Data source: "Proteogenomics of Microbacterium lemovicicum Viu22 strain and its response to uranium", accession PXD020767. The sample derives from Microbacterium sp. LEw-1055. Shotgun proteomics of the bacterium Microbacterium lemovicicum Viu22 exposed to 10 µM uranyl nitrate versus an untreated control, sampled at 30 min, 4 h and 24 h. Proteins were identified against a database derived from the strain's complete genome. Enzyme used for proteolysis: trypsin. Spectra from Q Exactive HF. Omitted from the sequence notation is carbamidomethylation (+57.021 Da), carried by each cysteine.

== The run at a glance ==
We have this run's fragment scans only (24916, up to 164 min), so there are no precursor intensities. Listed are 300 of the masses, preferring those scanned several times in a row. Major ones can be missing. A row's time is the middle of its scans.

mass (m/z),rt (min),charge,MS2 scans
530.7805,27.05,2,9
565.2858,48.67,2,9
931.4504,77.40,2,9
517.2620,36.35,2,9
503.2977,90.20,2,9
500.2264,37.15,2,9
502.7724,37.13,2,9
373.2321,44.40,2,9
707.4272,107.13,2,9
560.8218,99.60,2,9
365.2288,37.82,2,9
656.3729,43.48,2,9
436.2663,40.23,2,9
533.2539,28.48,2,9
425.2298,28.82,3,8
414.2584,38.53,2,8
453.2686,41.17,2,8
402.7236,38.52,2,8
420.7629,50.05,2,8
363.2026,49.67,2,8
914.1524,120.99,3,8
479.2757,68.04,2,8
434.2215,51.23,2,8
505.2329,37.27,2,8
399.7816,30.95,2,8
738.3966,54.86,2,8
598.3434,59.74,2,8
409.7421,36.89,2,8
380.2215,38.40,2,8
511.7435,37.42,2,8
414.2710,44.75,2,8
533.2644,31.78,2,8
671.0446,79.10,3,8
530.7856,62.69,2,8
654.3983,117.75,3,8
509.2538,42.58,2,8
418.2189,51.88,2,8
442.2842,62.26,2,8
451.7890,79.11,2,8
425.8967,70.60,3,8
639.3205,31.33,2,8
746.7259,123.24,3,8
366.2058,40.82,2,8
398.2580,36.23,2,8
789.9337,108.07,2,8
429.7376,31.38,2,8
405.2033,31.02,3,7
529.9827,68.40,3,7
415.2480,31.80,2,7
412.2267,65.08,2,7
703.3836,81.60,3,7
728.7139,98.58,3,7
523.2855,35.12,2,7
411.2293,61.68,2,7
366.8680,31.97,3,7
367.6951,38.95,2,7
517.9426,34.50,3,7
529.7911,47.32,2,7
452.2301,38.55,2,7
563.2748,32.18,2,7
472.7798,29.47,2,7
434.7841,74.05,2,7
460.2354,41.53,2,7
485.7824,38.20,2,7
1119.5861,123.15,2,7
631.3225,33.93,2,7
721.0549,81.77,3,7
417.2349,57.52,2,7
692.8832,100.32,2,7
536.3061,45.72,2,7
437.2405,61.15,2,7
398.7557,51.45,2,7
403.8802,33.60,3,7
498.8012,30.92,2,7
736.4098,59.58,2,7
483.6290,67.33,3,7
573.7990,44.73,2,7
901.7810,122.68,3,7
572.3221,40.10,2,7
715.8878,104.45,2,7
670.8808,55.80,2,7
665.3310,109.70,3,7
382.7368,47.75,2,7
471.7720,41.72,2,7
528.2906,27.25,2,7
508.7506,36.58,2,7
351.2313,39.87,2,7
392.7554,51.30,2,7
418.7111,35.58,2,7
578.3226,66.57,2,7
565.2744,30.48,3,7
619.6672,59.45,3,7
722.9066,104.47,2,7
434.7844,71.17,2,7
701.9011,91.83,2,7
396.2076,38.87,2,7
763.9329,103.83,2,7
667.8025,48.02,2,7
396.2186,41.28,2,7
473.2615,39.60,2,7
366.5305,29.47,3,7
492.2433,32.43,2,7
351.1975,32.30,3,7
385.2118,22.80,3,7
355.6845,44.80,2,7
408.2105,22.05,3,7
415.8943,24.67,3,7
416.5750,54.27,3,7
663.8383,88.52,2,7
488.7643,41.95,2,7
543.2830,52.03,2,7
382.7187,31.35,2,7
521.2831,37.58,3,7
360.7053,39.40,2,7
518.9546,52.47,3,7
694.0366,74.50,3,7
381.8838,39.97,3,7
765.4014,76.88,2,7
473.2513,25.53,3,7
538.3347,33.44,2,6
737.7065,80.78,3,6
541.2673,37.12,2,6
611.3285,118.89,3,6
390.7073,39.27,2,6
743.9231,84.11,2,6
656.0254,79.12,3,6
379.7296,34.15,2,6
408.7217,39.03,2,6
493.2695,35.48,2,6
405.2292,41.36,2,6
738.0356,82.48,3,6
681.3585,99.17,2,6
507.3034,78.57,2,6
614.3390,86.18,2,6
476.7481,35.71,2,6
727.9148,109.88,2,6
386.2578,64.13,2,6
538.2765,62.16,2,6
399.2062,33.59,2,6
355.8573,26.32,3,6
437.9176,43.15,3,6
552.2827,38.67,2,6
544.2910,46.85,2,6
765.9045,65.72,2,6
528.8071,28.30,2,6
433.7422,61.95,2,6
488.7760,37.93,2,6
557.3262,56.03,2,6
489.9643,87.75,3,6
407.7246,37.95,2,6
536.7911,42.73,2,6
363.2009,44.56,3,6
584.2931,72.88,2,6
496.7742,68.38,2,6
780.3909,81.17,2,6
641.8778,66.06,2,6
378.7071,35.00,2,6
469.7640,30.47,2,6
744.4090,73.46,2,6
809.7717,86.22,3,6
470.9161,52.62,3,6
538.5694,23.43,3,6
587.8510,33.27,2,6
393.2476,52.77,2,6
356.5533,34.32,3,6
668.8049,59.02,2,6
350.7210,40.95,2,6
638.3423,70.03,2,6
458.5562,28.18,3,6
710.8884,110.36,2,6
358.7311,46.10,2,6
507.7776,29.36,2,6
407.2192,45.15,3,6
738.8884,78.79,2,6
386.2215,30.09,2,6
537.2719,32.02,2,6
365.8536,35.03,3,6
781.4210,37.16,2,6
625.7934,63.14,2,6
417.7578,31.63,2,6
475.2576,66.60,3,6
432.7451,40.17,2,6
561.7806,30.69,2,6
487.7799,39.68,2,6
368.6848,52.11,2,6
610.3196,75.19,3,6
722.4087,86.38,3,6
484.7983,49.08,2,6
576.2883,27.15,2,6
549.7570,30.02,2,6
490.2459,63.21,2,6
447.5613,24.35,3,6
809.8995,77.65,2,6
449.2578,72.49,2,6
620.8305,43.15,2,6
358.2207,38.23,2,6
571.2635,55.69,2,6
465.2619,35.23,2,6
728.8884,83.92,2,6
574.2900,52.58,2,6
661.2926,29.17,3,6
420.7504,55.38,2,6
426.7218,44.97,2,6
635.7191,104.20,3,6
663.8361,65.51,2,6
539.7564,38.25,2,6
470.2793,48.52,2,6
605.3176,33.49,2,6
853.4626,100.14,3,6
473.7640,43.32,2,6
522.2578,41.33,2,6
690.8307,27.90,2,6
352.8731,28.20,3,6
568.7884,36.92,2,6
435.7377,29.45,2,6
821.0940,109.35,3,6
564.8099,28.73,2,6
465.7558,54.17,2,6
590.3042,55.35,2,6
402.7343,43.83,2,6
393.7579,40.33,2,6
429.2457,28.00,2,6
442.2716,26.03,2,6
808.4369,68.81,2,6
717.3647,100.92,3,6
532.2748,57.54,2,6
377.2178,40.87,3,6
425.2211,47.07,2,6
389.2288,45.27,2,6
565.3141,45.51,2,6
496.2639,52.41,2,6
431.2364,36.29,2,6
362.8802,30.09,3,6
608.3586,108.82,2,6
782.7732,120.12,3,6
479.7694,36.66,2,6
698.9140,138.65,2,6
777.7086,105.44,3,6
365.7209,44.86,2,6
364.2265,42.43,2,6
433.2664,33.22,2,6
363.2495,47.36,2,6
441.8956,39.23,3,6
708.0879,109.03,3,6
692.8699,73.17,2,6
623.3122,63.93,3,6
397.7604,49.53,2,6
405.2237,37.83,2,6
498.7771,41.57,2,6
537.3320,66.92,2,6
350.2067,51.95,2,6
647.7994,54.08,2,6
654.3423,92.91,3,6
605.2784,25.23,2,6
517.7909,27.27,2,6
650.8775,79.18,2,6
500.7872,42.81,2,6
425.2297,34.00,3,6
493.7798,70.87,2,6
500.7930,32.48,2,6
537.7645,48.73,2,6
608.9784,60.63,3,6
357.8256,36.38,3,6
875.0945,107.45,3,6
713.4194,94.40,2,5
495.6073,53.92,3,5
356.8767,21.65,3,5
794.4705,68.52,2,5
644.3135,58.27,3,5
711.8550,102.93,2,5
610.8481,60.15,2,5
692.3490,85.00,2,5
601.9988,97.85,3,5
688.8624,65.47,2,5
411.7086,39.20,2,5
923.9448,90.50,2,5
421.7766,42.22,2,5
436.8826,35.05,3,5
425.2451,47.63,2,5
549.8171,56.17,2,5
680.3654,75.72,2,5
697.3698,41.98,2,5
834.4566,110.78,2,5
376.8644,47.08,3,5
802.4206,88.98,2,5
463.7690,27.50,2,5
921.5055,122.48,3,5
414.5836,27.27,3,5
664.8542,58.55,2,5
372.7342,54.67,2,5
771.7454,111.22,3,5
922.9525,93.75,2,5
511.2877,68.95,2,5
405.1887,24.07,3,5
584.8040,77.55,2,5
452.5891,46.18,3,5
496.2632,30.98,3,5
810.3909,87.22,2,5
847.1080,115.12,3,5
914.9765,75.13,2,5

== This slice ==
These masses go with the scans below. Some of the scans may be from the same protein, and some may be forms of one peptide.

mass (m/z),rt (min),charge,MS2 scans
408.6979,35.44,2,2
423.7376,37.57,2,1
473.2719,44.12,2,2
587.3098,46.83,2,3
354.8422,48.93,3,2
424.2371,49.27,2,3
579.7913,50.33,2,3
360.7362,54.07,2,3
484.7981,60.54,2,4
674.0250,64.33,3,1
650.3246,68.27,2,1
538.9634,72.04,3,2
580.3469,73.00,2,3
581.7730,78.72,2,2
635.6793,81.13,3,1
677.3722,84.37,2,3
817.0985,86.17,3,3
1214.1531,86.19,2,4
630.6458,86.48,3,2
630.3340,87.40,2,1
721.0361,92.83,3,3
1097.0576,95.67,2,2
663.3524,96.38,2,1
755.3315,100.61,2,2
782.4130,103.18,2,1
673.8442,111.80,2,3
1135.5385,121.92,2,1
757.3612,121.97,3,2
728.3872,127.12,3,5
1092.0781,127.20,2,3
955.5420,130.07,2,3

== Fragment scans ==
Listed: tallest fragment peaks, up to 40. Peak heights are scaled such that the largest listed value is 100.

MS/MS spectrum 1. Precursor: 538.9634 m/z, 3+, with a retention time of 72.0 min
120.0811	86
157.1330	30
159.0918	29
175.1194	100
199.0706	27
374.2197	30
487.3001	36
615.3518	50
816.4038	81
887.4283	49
Proposed peptides:
  RAGMLASEALQLAQR 90%
Peak assignments: y1 at 175.1194, y3 at 374.2197, y4 at 487.3001, y5 at 615.3518, b8 at 816.4038, b9 at 887.4283

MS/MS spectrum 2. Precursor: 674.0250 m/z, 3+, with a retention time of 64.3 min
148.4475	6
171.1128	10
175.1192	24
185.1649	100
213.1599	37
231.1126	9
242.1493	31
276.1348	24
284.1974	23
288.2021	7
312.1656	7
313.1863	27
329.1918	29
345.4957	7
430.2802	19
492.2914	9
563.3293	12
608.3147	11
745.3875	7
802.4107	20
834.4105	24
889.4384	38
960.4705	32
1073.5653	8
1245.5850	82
Proposed peptides:
  VLAAVAIHPNEAPEYAAAGR 90%
Peak assignments: internal AV at 171.1128, y1 at 175.1192, a2 at 185.1649, b2 at 213.1599, internal AAV at 242.1493, b3 at 284.1974, internal AAVA at 313.1863, y6 at 608.3147, y8 at 834.4105, y12 at 1245.5850
Likely also present: GAFLASGSLSEPGR [z=2] - b3 at 276.1348, y3 at 329.1918, y7 at 745.3875, y8 at 802.4107, y9 at 889.4384, y10 at 960.4705, y11 at 1073.5653

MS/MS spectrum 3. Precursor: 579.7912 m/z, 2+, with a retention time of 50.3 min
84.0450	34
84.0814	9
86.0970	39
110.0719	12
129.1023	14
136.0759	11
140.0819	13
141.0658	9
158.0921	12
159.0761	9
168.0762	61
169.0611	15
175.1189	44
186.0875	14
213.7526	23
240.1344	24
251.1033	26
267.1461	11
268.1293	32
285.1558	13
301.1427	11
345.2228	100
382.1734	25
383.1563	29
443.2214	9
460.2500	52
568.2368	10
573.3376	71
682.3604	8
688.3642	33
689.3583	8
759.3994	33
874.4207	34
Proposed peptides:
  ADAAADALDVAR 90%
From: Transposase (PWF71_03100, A0AAJ5VCG0, Microbacterium maritypicum)
Peak assignments: immonium L/I at 86.0970, y1-NH3 at 158.0921, a2 at 159.0761, b2-H2O at 169.0611, y1 at 175.1189, y3 at 345.2228, b5-H2O at 382.1734, y4-NH3 at 443.2214, y4 at 460.2500, b7-H2O at 568.2368, y5 at 573.3376, y7 at 759.3994

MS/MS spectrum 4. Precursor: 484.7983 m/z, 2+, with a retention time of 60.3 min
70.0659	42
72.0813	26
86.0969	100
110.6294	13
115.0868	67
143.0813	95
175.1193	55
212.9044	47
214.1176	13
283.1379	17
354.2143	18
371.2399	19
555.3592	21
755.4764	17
Proposed peptides:
  AAASLALPVR 99%
Peak assignments: immonium P at 70.0659, immonium V at 72.0813, immonium L/I at 86.0969, a2 at 115.0868, b2 at 143.0813, y1 at 175.1193, b3 at 214.1176, b4-H2O at 283.1379, y3-NH3 at 354.2143, y3 at 371.2399, y5 at 555.3592, y7 at 755.4764

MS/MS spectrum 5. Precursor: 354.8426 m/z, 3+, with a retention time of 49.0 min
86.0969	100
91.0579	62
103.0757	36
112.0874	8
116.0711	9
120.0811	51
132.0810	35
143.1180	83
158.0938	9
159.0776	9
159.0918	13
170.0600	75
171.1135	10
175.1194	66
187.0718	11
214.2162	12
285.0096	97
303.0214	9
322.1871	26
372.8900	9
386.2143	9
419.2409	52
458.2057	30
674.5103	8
Proposed peptides:
  WRDADPFR 99%
Peak assignments: immonium R-NH3 at 112.0874, immonium F at 120.0811, y1-NH3 at 158.0938, immonium W at 159.0918, y1 at 175.1194, y2 at 322.1871, y3 at 419.2409, b3 at 458.2057

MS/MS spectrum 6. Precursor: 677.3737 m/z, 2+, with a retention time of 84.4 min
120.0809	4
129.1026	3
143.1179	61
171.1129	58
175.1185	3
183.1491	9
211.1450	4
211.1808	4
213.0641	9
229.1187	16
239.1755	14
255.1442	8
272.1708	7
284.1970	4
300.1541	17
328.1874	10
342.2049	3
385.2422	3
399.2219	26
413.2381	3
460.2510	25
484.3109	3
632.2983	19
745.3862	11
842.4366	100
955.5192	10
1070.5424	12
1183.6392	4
Proposed peptides:
  AVLDLPLGDTSPR 99%
Peak assignments: a2 at 143.1179, b2 at 171.1129, y1 at 175.1185, internal LP-CO at 183.1491, internal LP at 211.1450, internal LD at 229.1187, y2-NH3 at 255.1442, y2 at 272.1708, b3 at 284.1970, internal VLD at 328.1874, internal LDL at 342.2049, b4 at 399.2219, y4 at 460.2510, y6 at 632.2983, y7 at 745.3862, y8 at 842.4366, y9 at 955.5192, y10 at 1070.5424, y11 at 1183.6392

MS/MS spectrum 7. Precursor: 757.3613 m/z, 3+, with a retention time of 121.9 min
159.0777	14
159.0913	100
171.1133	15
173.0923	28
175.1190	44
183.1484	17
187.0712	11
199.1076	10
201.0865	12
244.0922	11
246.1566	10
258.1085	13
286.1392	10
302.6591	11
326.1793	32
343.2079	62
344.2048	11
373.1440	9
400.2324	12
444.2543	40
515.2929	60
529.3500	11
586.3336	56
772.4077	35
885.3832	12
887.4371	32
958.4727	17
Proposed peptides:
  AEDGAAALDAAVDAAADWAATPAR 90%
Peak assignments: internal DA-CO at 159.0777, immonium W at 159.0913, internal AV at 171.1133, a2 at 173.0923, y1 at 175.1190, internal DA at 187.0712, internal TP at 199.1076, b2 at 201.0865, internal DGA at 244.0922, y2 at 246.1566, internal DAA at 258.1085, internal AVD at 286.1392, y3-NH3 at 326.1793, y3 at 343.2079, y4 at 444.2543, y5 at 515.2929, y6 at 586.3336, y7 at 772.4077, y8 at 887.4371, y9 at 958.4727

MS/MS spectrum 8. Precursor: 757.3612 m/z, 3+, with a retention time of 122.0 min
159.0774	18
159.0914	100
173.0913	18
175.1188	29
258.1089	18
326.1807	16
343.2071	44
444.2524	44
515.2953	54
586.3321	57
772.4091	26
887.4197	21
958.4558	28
Same precursor as scan 7 and at about the same time. The peaks in common include scan 7's y1, y3, y4, y5, y6, y7, y8 and y9.
Proposed peptides:
  AEDGAAALDAAVDAAADWAATPAR 90%
Peak assignments: immonium W at 159.0914, a2 at 173.0913, y1 at 175.1188, internal DAA at 258.1089, y3-NH3 at 326.1807, y3 at 343.2071, y4 at 444.2524, y5 at 515.2953, y6 at 586.3321, y7 at 772.4091, y8 at 887.4197, y9 at 958.4558

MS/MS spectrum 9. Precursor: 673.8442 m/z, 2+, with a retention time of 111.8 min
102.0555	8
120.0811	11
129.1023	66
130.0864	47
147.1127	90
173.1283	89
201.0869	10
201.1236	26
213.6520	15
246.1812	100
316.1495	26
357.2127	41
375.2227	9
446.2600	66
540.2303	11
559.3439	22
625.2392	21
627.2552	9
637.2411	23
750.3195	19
Proposed peptides: unknown

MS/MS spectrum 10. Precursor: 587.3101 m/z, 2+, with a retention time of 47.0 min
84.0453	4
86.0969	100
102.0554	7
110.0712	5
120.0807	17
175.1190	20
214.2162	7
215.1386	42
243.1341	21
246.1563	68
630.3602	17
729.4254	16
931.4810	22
Proposed peptides:
  IESDVAVVDAR 98%
From: Uncharacterized protein (MTE01_15190, A0A4Y3QJX8, Microbacterium testaceum)
Peak assignments: immonium E-H2O at 84.0453, immonium L/I at 86.0969, immonium E at 102.0554, y1 at 175.1190, a2 at 215.1386, b2 at 243.1341, y2 at 246.1563, y6 at 630.3602, y7 at 729.4254, y9 at 931.4810

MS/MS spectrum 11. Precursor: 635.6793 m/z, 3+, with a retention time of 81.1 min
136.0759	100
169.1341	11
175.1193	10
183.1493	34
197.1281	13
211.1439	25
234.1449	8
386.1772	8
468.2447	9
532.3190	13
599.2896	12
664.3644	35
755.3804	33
Proposed peptides:
  RNDNVVGYPILPVYASK 90%
Peak assignments: immonium Y at 136.0759, internal PV-CO at 169.1341, internal PI-CO at 183.1493, internal PV at 197.1281, internal PI at 211.1439, y2 at 234.1449, b3 at 386.1772, y4 at 468.2447, b5 at 599.2896, y6 at 664.3644, b7 at 755.3804

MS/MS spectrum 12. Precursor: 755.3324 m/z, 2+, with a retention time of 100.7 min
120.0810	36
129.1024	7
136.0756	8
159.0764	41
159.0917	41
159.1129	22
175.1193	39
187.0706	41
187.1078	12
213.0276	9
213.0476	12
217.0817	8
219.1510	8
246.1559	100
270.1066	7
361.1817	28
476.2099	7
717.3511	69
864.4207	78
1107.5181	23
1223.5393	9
Proposed peptides:
  DATDGWFGAIDDAR 99%
Peak assignments: immonium F at 120.0810, a2 at 159.0764, immonium W at 159.0917, y1 at 175.1193, b2 at 187.0706, internal TD at 217.0817, y2 at 246.1559, b3-H2O at 270.1066, y3 at 361.1817, y4 at 476.2099, y7 at 717.3511, y8 at 864.4207, y10 at 1107.5181

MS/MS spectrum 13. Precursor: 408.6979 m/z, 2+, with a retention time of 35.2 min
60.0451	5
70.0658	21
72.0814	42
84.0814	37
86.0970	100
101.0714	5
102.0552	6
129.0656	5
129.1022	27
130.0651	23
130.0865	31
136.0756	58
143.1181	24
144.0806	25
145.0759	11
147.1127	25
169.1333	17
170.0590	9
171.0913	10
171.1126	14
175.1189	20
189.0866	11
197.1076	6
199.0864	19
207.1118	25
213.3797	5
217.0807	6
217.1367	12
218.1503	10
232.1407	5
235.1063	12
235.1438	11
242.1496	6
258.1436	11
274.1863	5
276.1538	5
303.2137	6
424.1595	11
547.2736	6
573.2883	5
Proposed peptides: not identified

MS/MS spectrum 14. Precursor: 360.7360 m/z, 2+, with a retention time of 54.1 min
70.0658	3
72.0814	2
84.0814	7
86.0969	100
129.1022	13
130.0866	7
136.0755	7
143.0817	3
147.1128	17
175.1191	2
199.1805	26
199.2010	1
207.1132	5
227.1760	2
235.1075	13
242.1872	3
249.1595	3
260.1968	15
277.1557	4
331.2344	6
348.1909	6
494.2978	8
Proposed peptides: no confident match

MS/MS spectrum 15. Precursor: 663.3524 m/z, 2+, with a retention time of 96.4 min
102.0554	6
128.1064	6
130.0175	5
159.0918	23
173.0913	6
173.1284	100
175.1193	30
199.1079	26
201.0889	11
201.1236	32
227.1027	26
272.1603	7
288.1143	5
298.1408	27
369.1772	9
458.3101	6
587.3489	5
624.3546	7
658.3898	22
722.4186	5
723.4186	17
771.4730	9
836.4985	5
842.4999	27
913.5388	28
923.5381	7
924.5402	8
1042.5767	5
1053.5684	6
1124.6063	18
Proposed peptides:
  ADPEAALAEIVAR 90%
Peak assignments: immonium E at 102.0554, y1 at 175.1193, internal PEA at 298.1408, internal PEAA at 369.1772, y4 at 458.3101, y5 at 587.3489, y6 at 658.3898, y7 at 771.4730, y8 at 842.4999, y9 at 913.5388, y10 at 1042.5767

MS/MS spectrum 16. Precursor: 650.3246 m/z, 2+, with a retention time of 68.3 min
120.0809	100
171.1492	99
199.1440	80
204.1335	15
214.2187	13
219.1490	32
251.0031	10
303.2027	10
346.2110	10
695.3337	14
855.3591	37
Proposed peptides:
  VVFVCGYGDVGK 99%
Peak assignments: immonium F at 120.0809, a2 at 171.1492, b2 at 199.1440, y2 at 204.1335, y3 at 303.2027, b3 at 346.2110, y7 at 695.3337, y8 at 855.3591

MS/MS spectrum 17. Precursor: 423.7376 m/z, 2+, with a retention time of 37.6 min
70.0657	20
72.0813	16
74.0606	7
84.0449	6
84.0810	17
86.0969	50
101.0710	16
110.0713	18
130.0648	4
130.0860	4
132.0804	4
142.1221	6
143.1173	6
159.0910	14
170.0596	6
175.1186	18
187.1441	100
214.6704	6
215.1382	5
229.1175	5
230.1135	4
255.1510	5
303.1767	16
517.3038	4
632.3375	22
Proposed peptides:
  TIDLTQR 95%
From: Short-chain dehydrogenase (NS220_10155, A0A147EWI4, Microbacterium testaceum)
Peak assignments: a1 at 74.0606, immonium Q-NH3 at 84.0449, immonium L/I at 86.0969, immonium Q at 101.0710, y1 at 175.1186, a2 at 187.1441, b2 at 215.1382, internal ID at 229.1175, internal TQ at 230.1135, y2 at 303.1767, y4 at 517.3038, y5 at 632.3375

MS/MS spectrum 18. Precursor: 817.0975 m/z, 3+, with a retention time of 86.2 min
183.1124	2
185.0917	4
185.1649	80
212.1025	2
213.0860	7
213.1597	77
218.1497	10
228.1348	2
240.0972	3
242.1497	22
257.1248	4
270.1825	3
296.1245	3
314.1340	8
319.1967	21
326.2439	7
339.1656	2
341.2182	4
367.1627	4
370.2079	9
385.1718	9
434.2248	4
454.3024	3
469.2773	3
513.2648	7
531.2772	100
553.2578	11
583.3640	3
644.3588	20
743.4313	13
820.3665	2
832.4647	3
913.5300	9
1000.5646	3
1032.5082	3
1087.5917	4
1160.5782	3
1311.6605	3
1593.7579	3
Proposed peptides:
  IVIQQVEAEQTTSSGLVIPDTAK with a sodium ion in place of a proton (+21.982 Da); the site is not settled 90%
Peak assignments: internal PD-CO at 185.0917, a2 at 185.1649, internal PD at 213.0860, b2 at 213.1597, y2 at 218.1497, internal QV at 228.1348, internal IQ at 242.1497, internal QQ at 257.1248, internal GLV at 270.1825, internal PDT-H2O at 296.1245, internal PDT at 314.1340, y3 at 319.1967, b3 at 326.2439, internal VIQ at 341.2182, internal IQQ at 370.2079, internal PDTA at 385.1718, y4 at 434.2248, b4 at 454.3024, internal VIQQ at 469.2773, y5-H2O at 513.2648, y5 at 531.2772, y6 at 644.3588, y7 at 743.4313, y9 at 913.5300, y10 at 1000.5646, y11 at 1087.5917, b10 at 1160.5782, b15 at 1593.7579

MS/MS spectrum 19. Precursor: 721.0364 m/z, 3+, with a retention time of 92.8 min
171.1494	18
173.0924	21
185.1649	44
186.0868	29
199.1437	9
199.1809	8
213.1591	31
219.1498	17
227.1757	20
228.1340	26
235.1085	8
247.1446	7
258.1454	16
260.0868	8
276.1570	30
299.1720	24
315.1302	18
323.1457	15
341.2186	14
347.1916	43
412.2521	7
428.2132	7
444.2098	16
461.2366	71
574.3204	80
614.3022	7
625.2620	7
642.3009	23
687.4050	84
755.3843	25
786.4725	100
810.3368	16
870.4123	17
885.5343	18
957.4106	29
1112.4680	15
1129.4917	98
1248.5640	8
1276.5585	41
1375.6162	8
Proposed peptides:
  ATFANHIDSGDFVVIINAEK 99%
Peak assignments: internal VV-CO at 171.1494, b2 at 173.0924, internal VI-CO at 185.1649, internal AN at 186.0868, internal VV at 199.1437, internal II-CO at 199.1809, internal VI at 213.1591, internal FV-CO at 219.1498, internal II at 227.1757, internal IN at 228.1340, internal FV at 247.1446, y2-H2O at 258.1454, internal DSG at 260.0868, y2 at 276.1570, internal INA at 299.1720, internal NAE at 315.1302, internal ANH at 323.1457, internal IIN at 341.2186, y3 at 347.1916, internal INAE at 428.2132, y4-NH3 at 444.2098, y4 at 461.2366, y5 at 574.3204, a6 at 614.3022, b6 at 642.3009, y6 at 687.4050, b7 at 755.3843, y7 at 786.4725, b8 at 870.4123, y8 at 885.5343, b11-NH3 at 1112.4680, b11 at 1129.4917, a12 at 1248.5640, b12 at 1276.5585

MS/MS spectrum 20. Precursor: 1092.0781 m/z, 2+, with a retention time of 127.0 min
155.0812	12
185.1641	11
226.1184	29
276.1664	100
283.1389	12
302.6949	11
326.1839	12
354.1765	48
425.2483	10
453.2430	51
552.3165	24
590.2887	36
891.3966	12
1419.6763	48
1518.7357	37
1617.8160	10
Proposed peptides:
  VIPGAGAVVGSALSIWDAAGDTR 90%
Peak assignments: internal PG at 155.0812, a2 at 185.1641, internal PGA at 226.1184, y2 at 276.1664, internal PGAG at 283.1389, internal PGAGA at 354.1765, internal PGAGAV at 453.2430, y6 at 590.2887, y8 at 891.3966, y14 at 1419.6763, y15 at 1518.7357, y16 at 1617.8160

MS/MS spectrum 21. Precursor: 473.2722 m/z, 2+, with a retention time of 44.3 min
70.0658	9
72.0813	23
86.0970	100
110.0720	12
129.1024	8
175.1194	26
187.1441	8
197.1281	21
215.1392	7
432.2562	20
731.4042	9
Proposed peptides:
  ITALDTGVR 65%
  LTAIDKER 10%
  another sequence or form 25%
The evidence is split between these peptides.
Peak assignments (best match): immonium V at 72.0813, immonium L/I at 86.0970, y1 at 175.1194, a2 at 187.1441, b2-H2O at 197.1281, b2 at 215.1392, y4 at 432.2562, y7 at 731.4042

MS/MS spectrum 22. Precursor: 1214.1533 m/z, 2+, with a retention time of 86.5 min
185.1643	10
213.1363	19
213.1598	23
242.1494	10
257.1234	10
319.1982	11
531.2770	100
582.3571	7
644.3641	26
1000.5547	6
Relative to scan 18, this peptide measures about 21.98 Da lighter. The peaks in common include that scan's b2, y3, y5, y6 and y10.
Proposed peptides:
  IVIQQVEAEQTTSSGLVIPDTAK 90%
Peak assignments: a2 at 185.1643, b2 at 213.1598, internal IQ at 242.1494, internal QQ at 257.1234, y3 at 319.1982, y5 at 531.2770, b5 at 582.3571, y6 at 644.3641, y10 at 1000.5547

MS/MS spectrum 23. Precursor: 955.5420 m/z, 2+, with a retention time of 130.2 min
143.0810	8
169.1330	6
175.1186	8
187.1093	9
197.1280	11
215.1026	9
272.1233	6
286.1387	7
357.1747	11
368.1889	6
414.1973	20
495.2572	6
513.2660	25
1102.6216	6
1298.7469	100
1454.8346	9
Proposed peptides:
  AAVDVGVPVPVLAASLFER 90%
Peak assignments: b2 at 143.0810, internal VP-CO at 169.1330, y1 at 175.1186, internal VD-CO at 187.1093, internal VP at 197.1280, internal VD at 215.1026, internal DVG at 272.1233, internal AVD at 286.1387, b4 at 357.1747, b6-H2O at 495.2572, b6 at 513.2660, y10 at 1102.6216, y12 at 1298.7469, y14 at 1454.8346

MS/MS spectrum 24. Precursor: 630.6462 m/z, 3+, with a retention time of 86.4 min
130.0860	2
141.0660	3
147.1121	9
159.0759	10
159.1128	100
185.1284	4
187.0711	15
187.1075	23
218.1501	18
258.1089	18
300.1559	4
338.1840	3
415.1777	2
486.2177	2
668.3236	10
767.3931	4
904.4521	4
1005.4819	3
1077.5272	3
Proposed peptides:
  SVADALDAAATHVSFTDAK 90%
Peak assignments: y1-NH3 at 130.0860, y1 at 147.1121, internal AD-CO at 159.0759, a2 at 159.1128, internal AL at 185.1284, internal AD at 187.0711, b2 at 187.1075, y2 at 218.1501, internal ADA at 258.1089, internal DAL at 300.1559, internal THV at 338.1840, y6 at 668.3236, y7 at 767.3931, y8 at 904.4521

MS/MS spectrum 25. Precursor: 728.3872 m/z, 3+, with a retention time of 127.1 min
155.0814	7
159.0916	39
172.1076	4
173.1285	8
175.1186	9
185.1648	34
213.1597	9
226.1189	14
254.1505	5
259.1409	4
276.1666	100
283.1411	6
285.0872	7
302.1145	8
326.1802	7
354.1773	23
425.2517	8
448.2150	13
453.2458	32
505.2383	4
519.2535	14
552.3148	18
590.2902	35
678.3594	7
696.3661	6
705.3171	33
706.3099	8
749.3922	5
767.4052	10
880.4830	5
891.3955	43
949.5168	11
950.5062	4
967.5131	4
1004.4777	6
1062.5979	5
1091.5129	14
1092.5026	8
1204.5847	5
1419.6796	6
The same neutral mass as scan 20, in a different charge state and at about the same time. Shared peaks include that scan's y2, y6, y8 and y14.
Proposed peptides:
  VIPGAGAVVGSALSIWDAAGDTR 99%
Peak assignments: internal PG at 155.0814, immonium W at 159.0916, y1 at 175.1186, a2 at 185.1648, b2 at 213.1597, internal PGA at 226.1189, y2-NH3 at 259.1409, y2 at 276.1666, internal PGAG at 283.1411, internal WD at 302.1145, internal PGAGA at 354.1773, y4 at 448.2150, internal PGAGAV at 453.2458, y5 at 519.2535, y6 at 590.2902, y7 at 705.3171, y8 at 891.3955, y9 at 1004.4777, y10 at 1091.5129, y11 at 1204.5847, y14 at 1419.6796

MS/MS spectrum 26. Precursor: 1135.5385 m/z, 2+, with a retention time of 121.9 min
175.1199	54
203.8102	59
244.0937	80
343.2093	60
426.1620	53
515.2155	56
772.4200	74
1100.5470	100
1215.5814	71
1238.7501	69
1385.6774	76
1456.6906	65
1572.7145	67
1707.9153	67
The same neutral mass as scan 7, in a different charge state and at about the same time. Shared peaks include that scan's y1, y3 and y7.
Proposed peptides:
  AEDGAAALDAAVDAAADWAATPAR 90%
Peak assignments: y1 at 175.1199, internal DGA at 244.0937, y3 at 343.2093, b5-H2O at 426.1620, b6 at 515.2155, y7 at 772.4200, y11 at 1100.5470, y12 at 1215.5814, y14 at 1385.6774, y15 at 1456.6906

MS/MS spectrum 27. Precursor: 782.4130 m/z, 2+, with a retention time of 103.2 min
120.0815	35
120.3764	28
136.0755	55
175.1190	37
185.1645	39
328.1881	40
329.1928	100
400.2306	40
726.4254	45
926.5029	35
Proposed peptides:
  VLDYFAEAAALAPGR 90%
Peak assignments: immonium F at 120.0815, immonium Y at 136.0755, y1 at 175.1190, a2 at 185.1645, b3 at 328.1881, y3 at 329.1928, y4 at 400.2306, y8 at 726.4254, y10 at 926.5029

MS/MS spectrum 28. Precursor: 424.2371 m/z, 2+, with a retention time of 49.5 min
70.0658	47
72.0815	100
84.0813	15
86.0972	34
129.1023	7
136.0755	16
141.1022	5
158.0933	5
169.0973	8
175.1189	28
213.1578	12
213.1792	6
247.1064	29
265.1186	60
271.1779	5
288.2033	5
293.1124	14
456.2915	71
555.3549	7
Proposed peptides:
  EYVPALR 98%
Peak assignments: immonium P at 70.0658, immonium V at 72.0815, immonium L/I at 86.0972, immonium Y at 136.0755, internal PA-CO at 141.1022, y1-NH3 at 158.0933, internal PA at 169.0973, y1 at 175.1189, a2 at 265.1186, y2-NH3 at 271.1779, y2 at 288.2033, b2 at 293.1124, y4 at 456.2915, y5 at 555.3549

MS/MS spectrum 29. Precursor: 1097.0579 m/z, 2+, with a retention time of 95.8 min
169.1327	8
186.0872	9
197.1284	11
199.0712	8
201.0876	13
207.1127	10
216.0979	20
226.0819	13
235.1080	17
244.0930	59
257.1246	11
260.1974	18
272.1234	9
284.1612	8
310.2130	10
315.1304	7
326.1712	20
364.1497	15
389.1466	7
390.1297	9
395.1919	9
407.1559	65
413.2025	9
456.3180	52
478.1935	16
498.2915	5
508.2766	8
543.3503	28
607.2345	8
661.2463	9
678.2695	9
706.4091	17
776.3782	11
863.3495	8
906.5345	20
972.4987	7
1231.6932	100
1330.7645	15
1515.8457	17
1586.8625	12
Proposed peptides:
  NEYAEAGQVPIDSIYSPVLK 99%
Peak assignments: internal VP-CO at 169.1327, internal GQ at 186.0872, internal VP at 197.1284, internal AE at 201.0876, internal YA-CO at 207.1127, a2 at 216.0979, b2-H2O at 226.0819, internal YA at 235.1080, b2 at 244.0930, internal AGQ at 257.1246, y2 at 260.1974, internal AEA at 272.1234, internal SPV at 284.1612, internal VPI at 310.2130, internal PID at 326.1712, internal EYA at 364.1497, b3-H2O at 389.1466, b3-NH3 at 390.1297, b3 at 407.1559, internal PIDS at 413.2025, y4 at 456.3180, b4 at 478.1935, y5 at 543.3503, b5 at 607.2345, b6-NH3 at 661.2463, b6 at 678.2695, y6 at 706.4091, b8 at 863.3495, y8 at 906.5345, y11 at 1231.6932, y12 at 1330.7645, y14 at 1515.8457, y15 at 1586.8625

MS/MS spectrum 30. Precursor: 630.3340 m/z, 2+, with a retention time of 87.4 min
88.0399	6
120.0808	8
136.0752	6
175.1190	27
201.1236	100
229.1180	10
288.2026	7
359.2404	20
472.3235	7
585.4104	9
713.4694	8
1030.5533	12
Proposed peptides:
  DLSDDQLIALR picked at isotope +1 90%
From: 30S ribosomal protein S13 (rpsM, A0ACD4B4K8, Microbacterium maritypicum)
Peak assignments: a1 at 88.0399, y1 at 175.1190, a2 at 201.1236, b2 at 229.1180, y2 at 288.2026, y3 at 359.2404, y4 at 472.3235, y5 at 585.4104, y6 at 713.4694, y9 at 1030.5533

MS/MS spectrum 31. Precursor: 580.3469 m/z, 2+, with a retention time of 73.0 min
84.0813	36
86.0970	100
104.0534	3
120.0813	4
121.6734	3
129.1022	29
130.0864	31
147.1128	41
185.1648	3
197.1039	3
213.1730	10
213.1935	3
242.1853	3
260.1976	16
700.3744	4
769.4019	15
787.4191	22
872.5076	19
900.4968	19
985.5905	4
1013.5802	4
Proposed peptides:
  GREIMLSLLK 85%
  another sequence or form 15%
From: Pyruvate dehydrogenase (Acetyl-transferring), homodimeric type (aceE, A0ACD4BAR4, Microbacterium maritypicum)
Peak assignments: immonium K-NH3 at 84.0813, immonium L/I at 86.0970, immonium M at 104.0534, y1-H2O at 129.1022, y1-NH3 at 130.0864, y1 at 147.1128, b2-NH3 at 197.1039, y2-H2O at 242.1853, y2 at 260.1976, b6 at 700.3744, b7-H2O at 769.4019, b7 at 787.4191, a8 at 872.5076, b8 at 900.4968, a9 at 985.5905, b9 at 1013.5802

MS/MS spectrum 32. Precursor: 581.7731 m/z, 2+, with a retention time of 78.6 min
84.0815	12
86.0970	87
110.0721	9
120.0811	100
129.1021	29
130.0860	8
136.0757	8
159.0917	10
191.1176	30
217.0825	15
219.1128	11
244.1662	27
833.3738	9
Proposed peptides:
  TDIDWDELR 90%
From: Cytidine deaminase (MTE01_02960, A0A147EXR0, Microbacterium testaceum)
Peak assignments: immonium L/I at 86.0970, immonium W at 159.0917, b2 at 217.0825, y6 at 833.3738

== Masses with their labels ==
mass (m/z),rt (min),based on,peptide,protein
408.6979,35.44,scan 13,unknown,-
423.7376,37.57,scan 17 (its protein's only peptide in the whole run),TIDLTQR,Short-chain dehydrogenase (A0A147EWI4) (rests on one peptide)
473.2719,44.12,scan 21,ITALDTGVR (uncertain),-
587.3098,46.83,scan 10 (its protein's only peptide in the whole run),IESDVAVVDAR,Uncharacterized protein (A0A4Y3QJX8) (rests on one peptide)
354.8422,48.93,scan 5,WRDADPFR,-
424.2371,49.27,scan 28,EYVPALR,-
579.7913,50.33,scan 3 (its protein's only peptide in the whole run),ADAAADALDVAR,Transposase (A0AAJ5VCG0) (rests on one peptide)
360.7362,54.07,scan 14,unknown,-
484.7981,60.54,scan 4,AAASLALPVR,-
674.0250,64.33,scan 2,VLAAVAIHPNEAPEYAAAGR,-
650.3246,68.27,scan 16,VVFVCGYGDVGK,-
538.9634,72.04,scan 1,RAGMLASEALQLAQR,-
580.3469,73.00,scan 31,GREIMLSLLK,aceE
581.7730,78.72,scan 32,TDIDWDELR,Cytidine deaminase (A0A147EXR0)
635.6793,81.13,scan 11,RNDNVVGYPILPVYASK,-
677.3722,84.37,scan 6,AVLDLPLGDTSPR,-
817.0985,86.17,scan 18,"IVIQQVEAEQTTSSGLVIPDTAK plus a sodium ion in place of a proton (+21.982 Da), site not determined",-
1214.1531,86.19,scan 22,IVIQQVEAEQTTSSGLVIPDTAK,-
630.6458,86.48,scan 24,SVADALDAAATHVSFTDAK,-
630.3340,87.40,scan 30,DLSDDQLIALR picked at isotope +1,rpsM
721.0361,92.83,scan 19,ATFANHIDSGDFVVIINAEK,-
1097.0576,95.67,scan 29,NEYAEAGQVPIDSIYSPVLK,-
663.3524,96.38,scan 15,ADPEAALAEIVAR,-
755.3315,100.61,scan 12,DATDGWFGAIDDAR,-
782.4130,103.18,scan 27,VLDYFAEAAALAPGR,-
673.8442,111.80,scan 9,unknown,-
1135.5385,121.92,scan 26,AEDGAAALDAAVDAAADWAATPAR,-
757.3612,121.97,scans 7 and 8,AEDGAAALDAAVDAAADWAATPAR,-
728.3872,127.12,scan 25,VIPGAGAVVGSALSIWDAAGDTR,-
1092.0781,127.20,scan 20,VIPGAGAVVGSALSIWDAAGDTR,-
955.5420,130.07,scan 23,AAVDVGVPVPVLAASLFER,-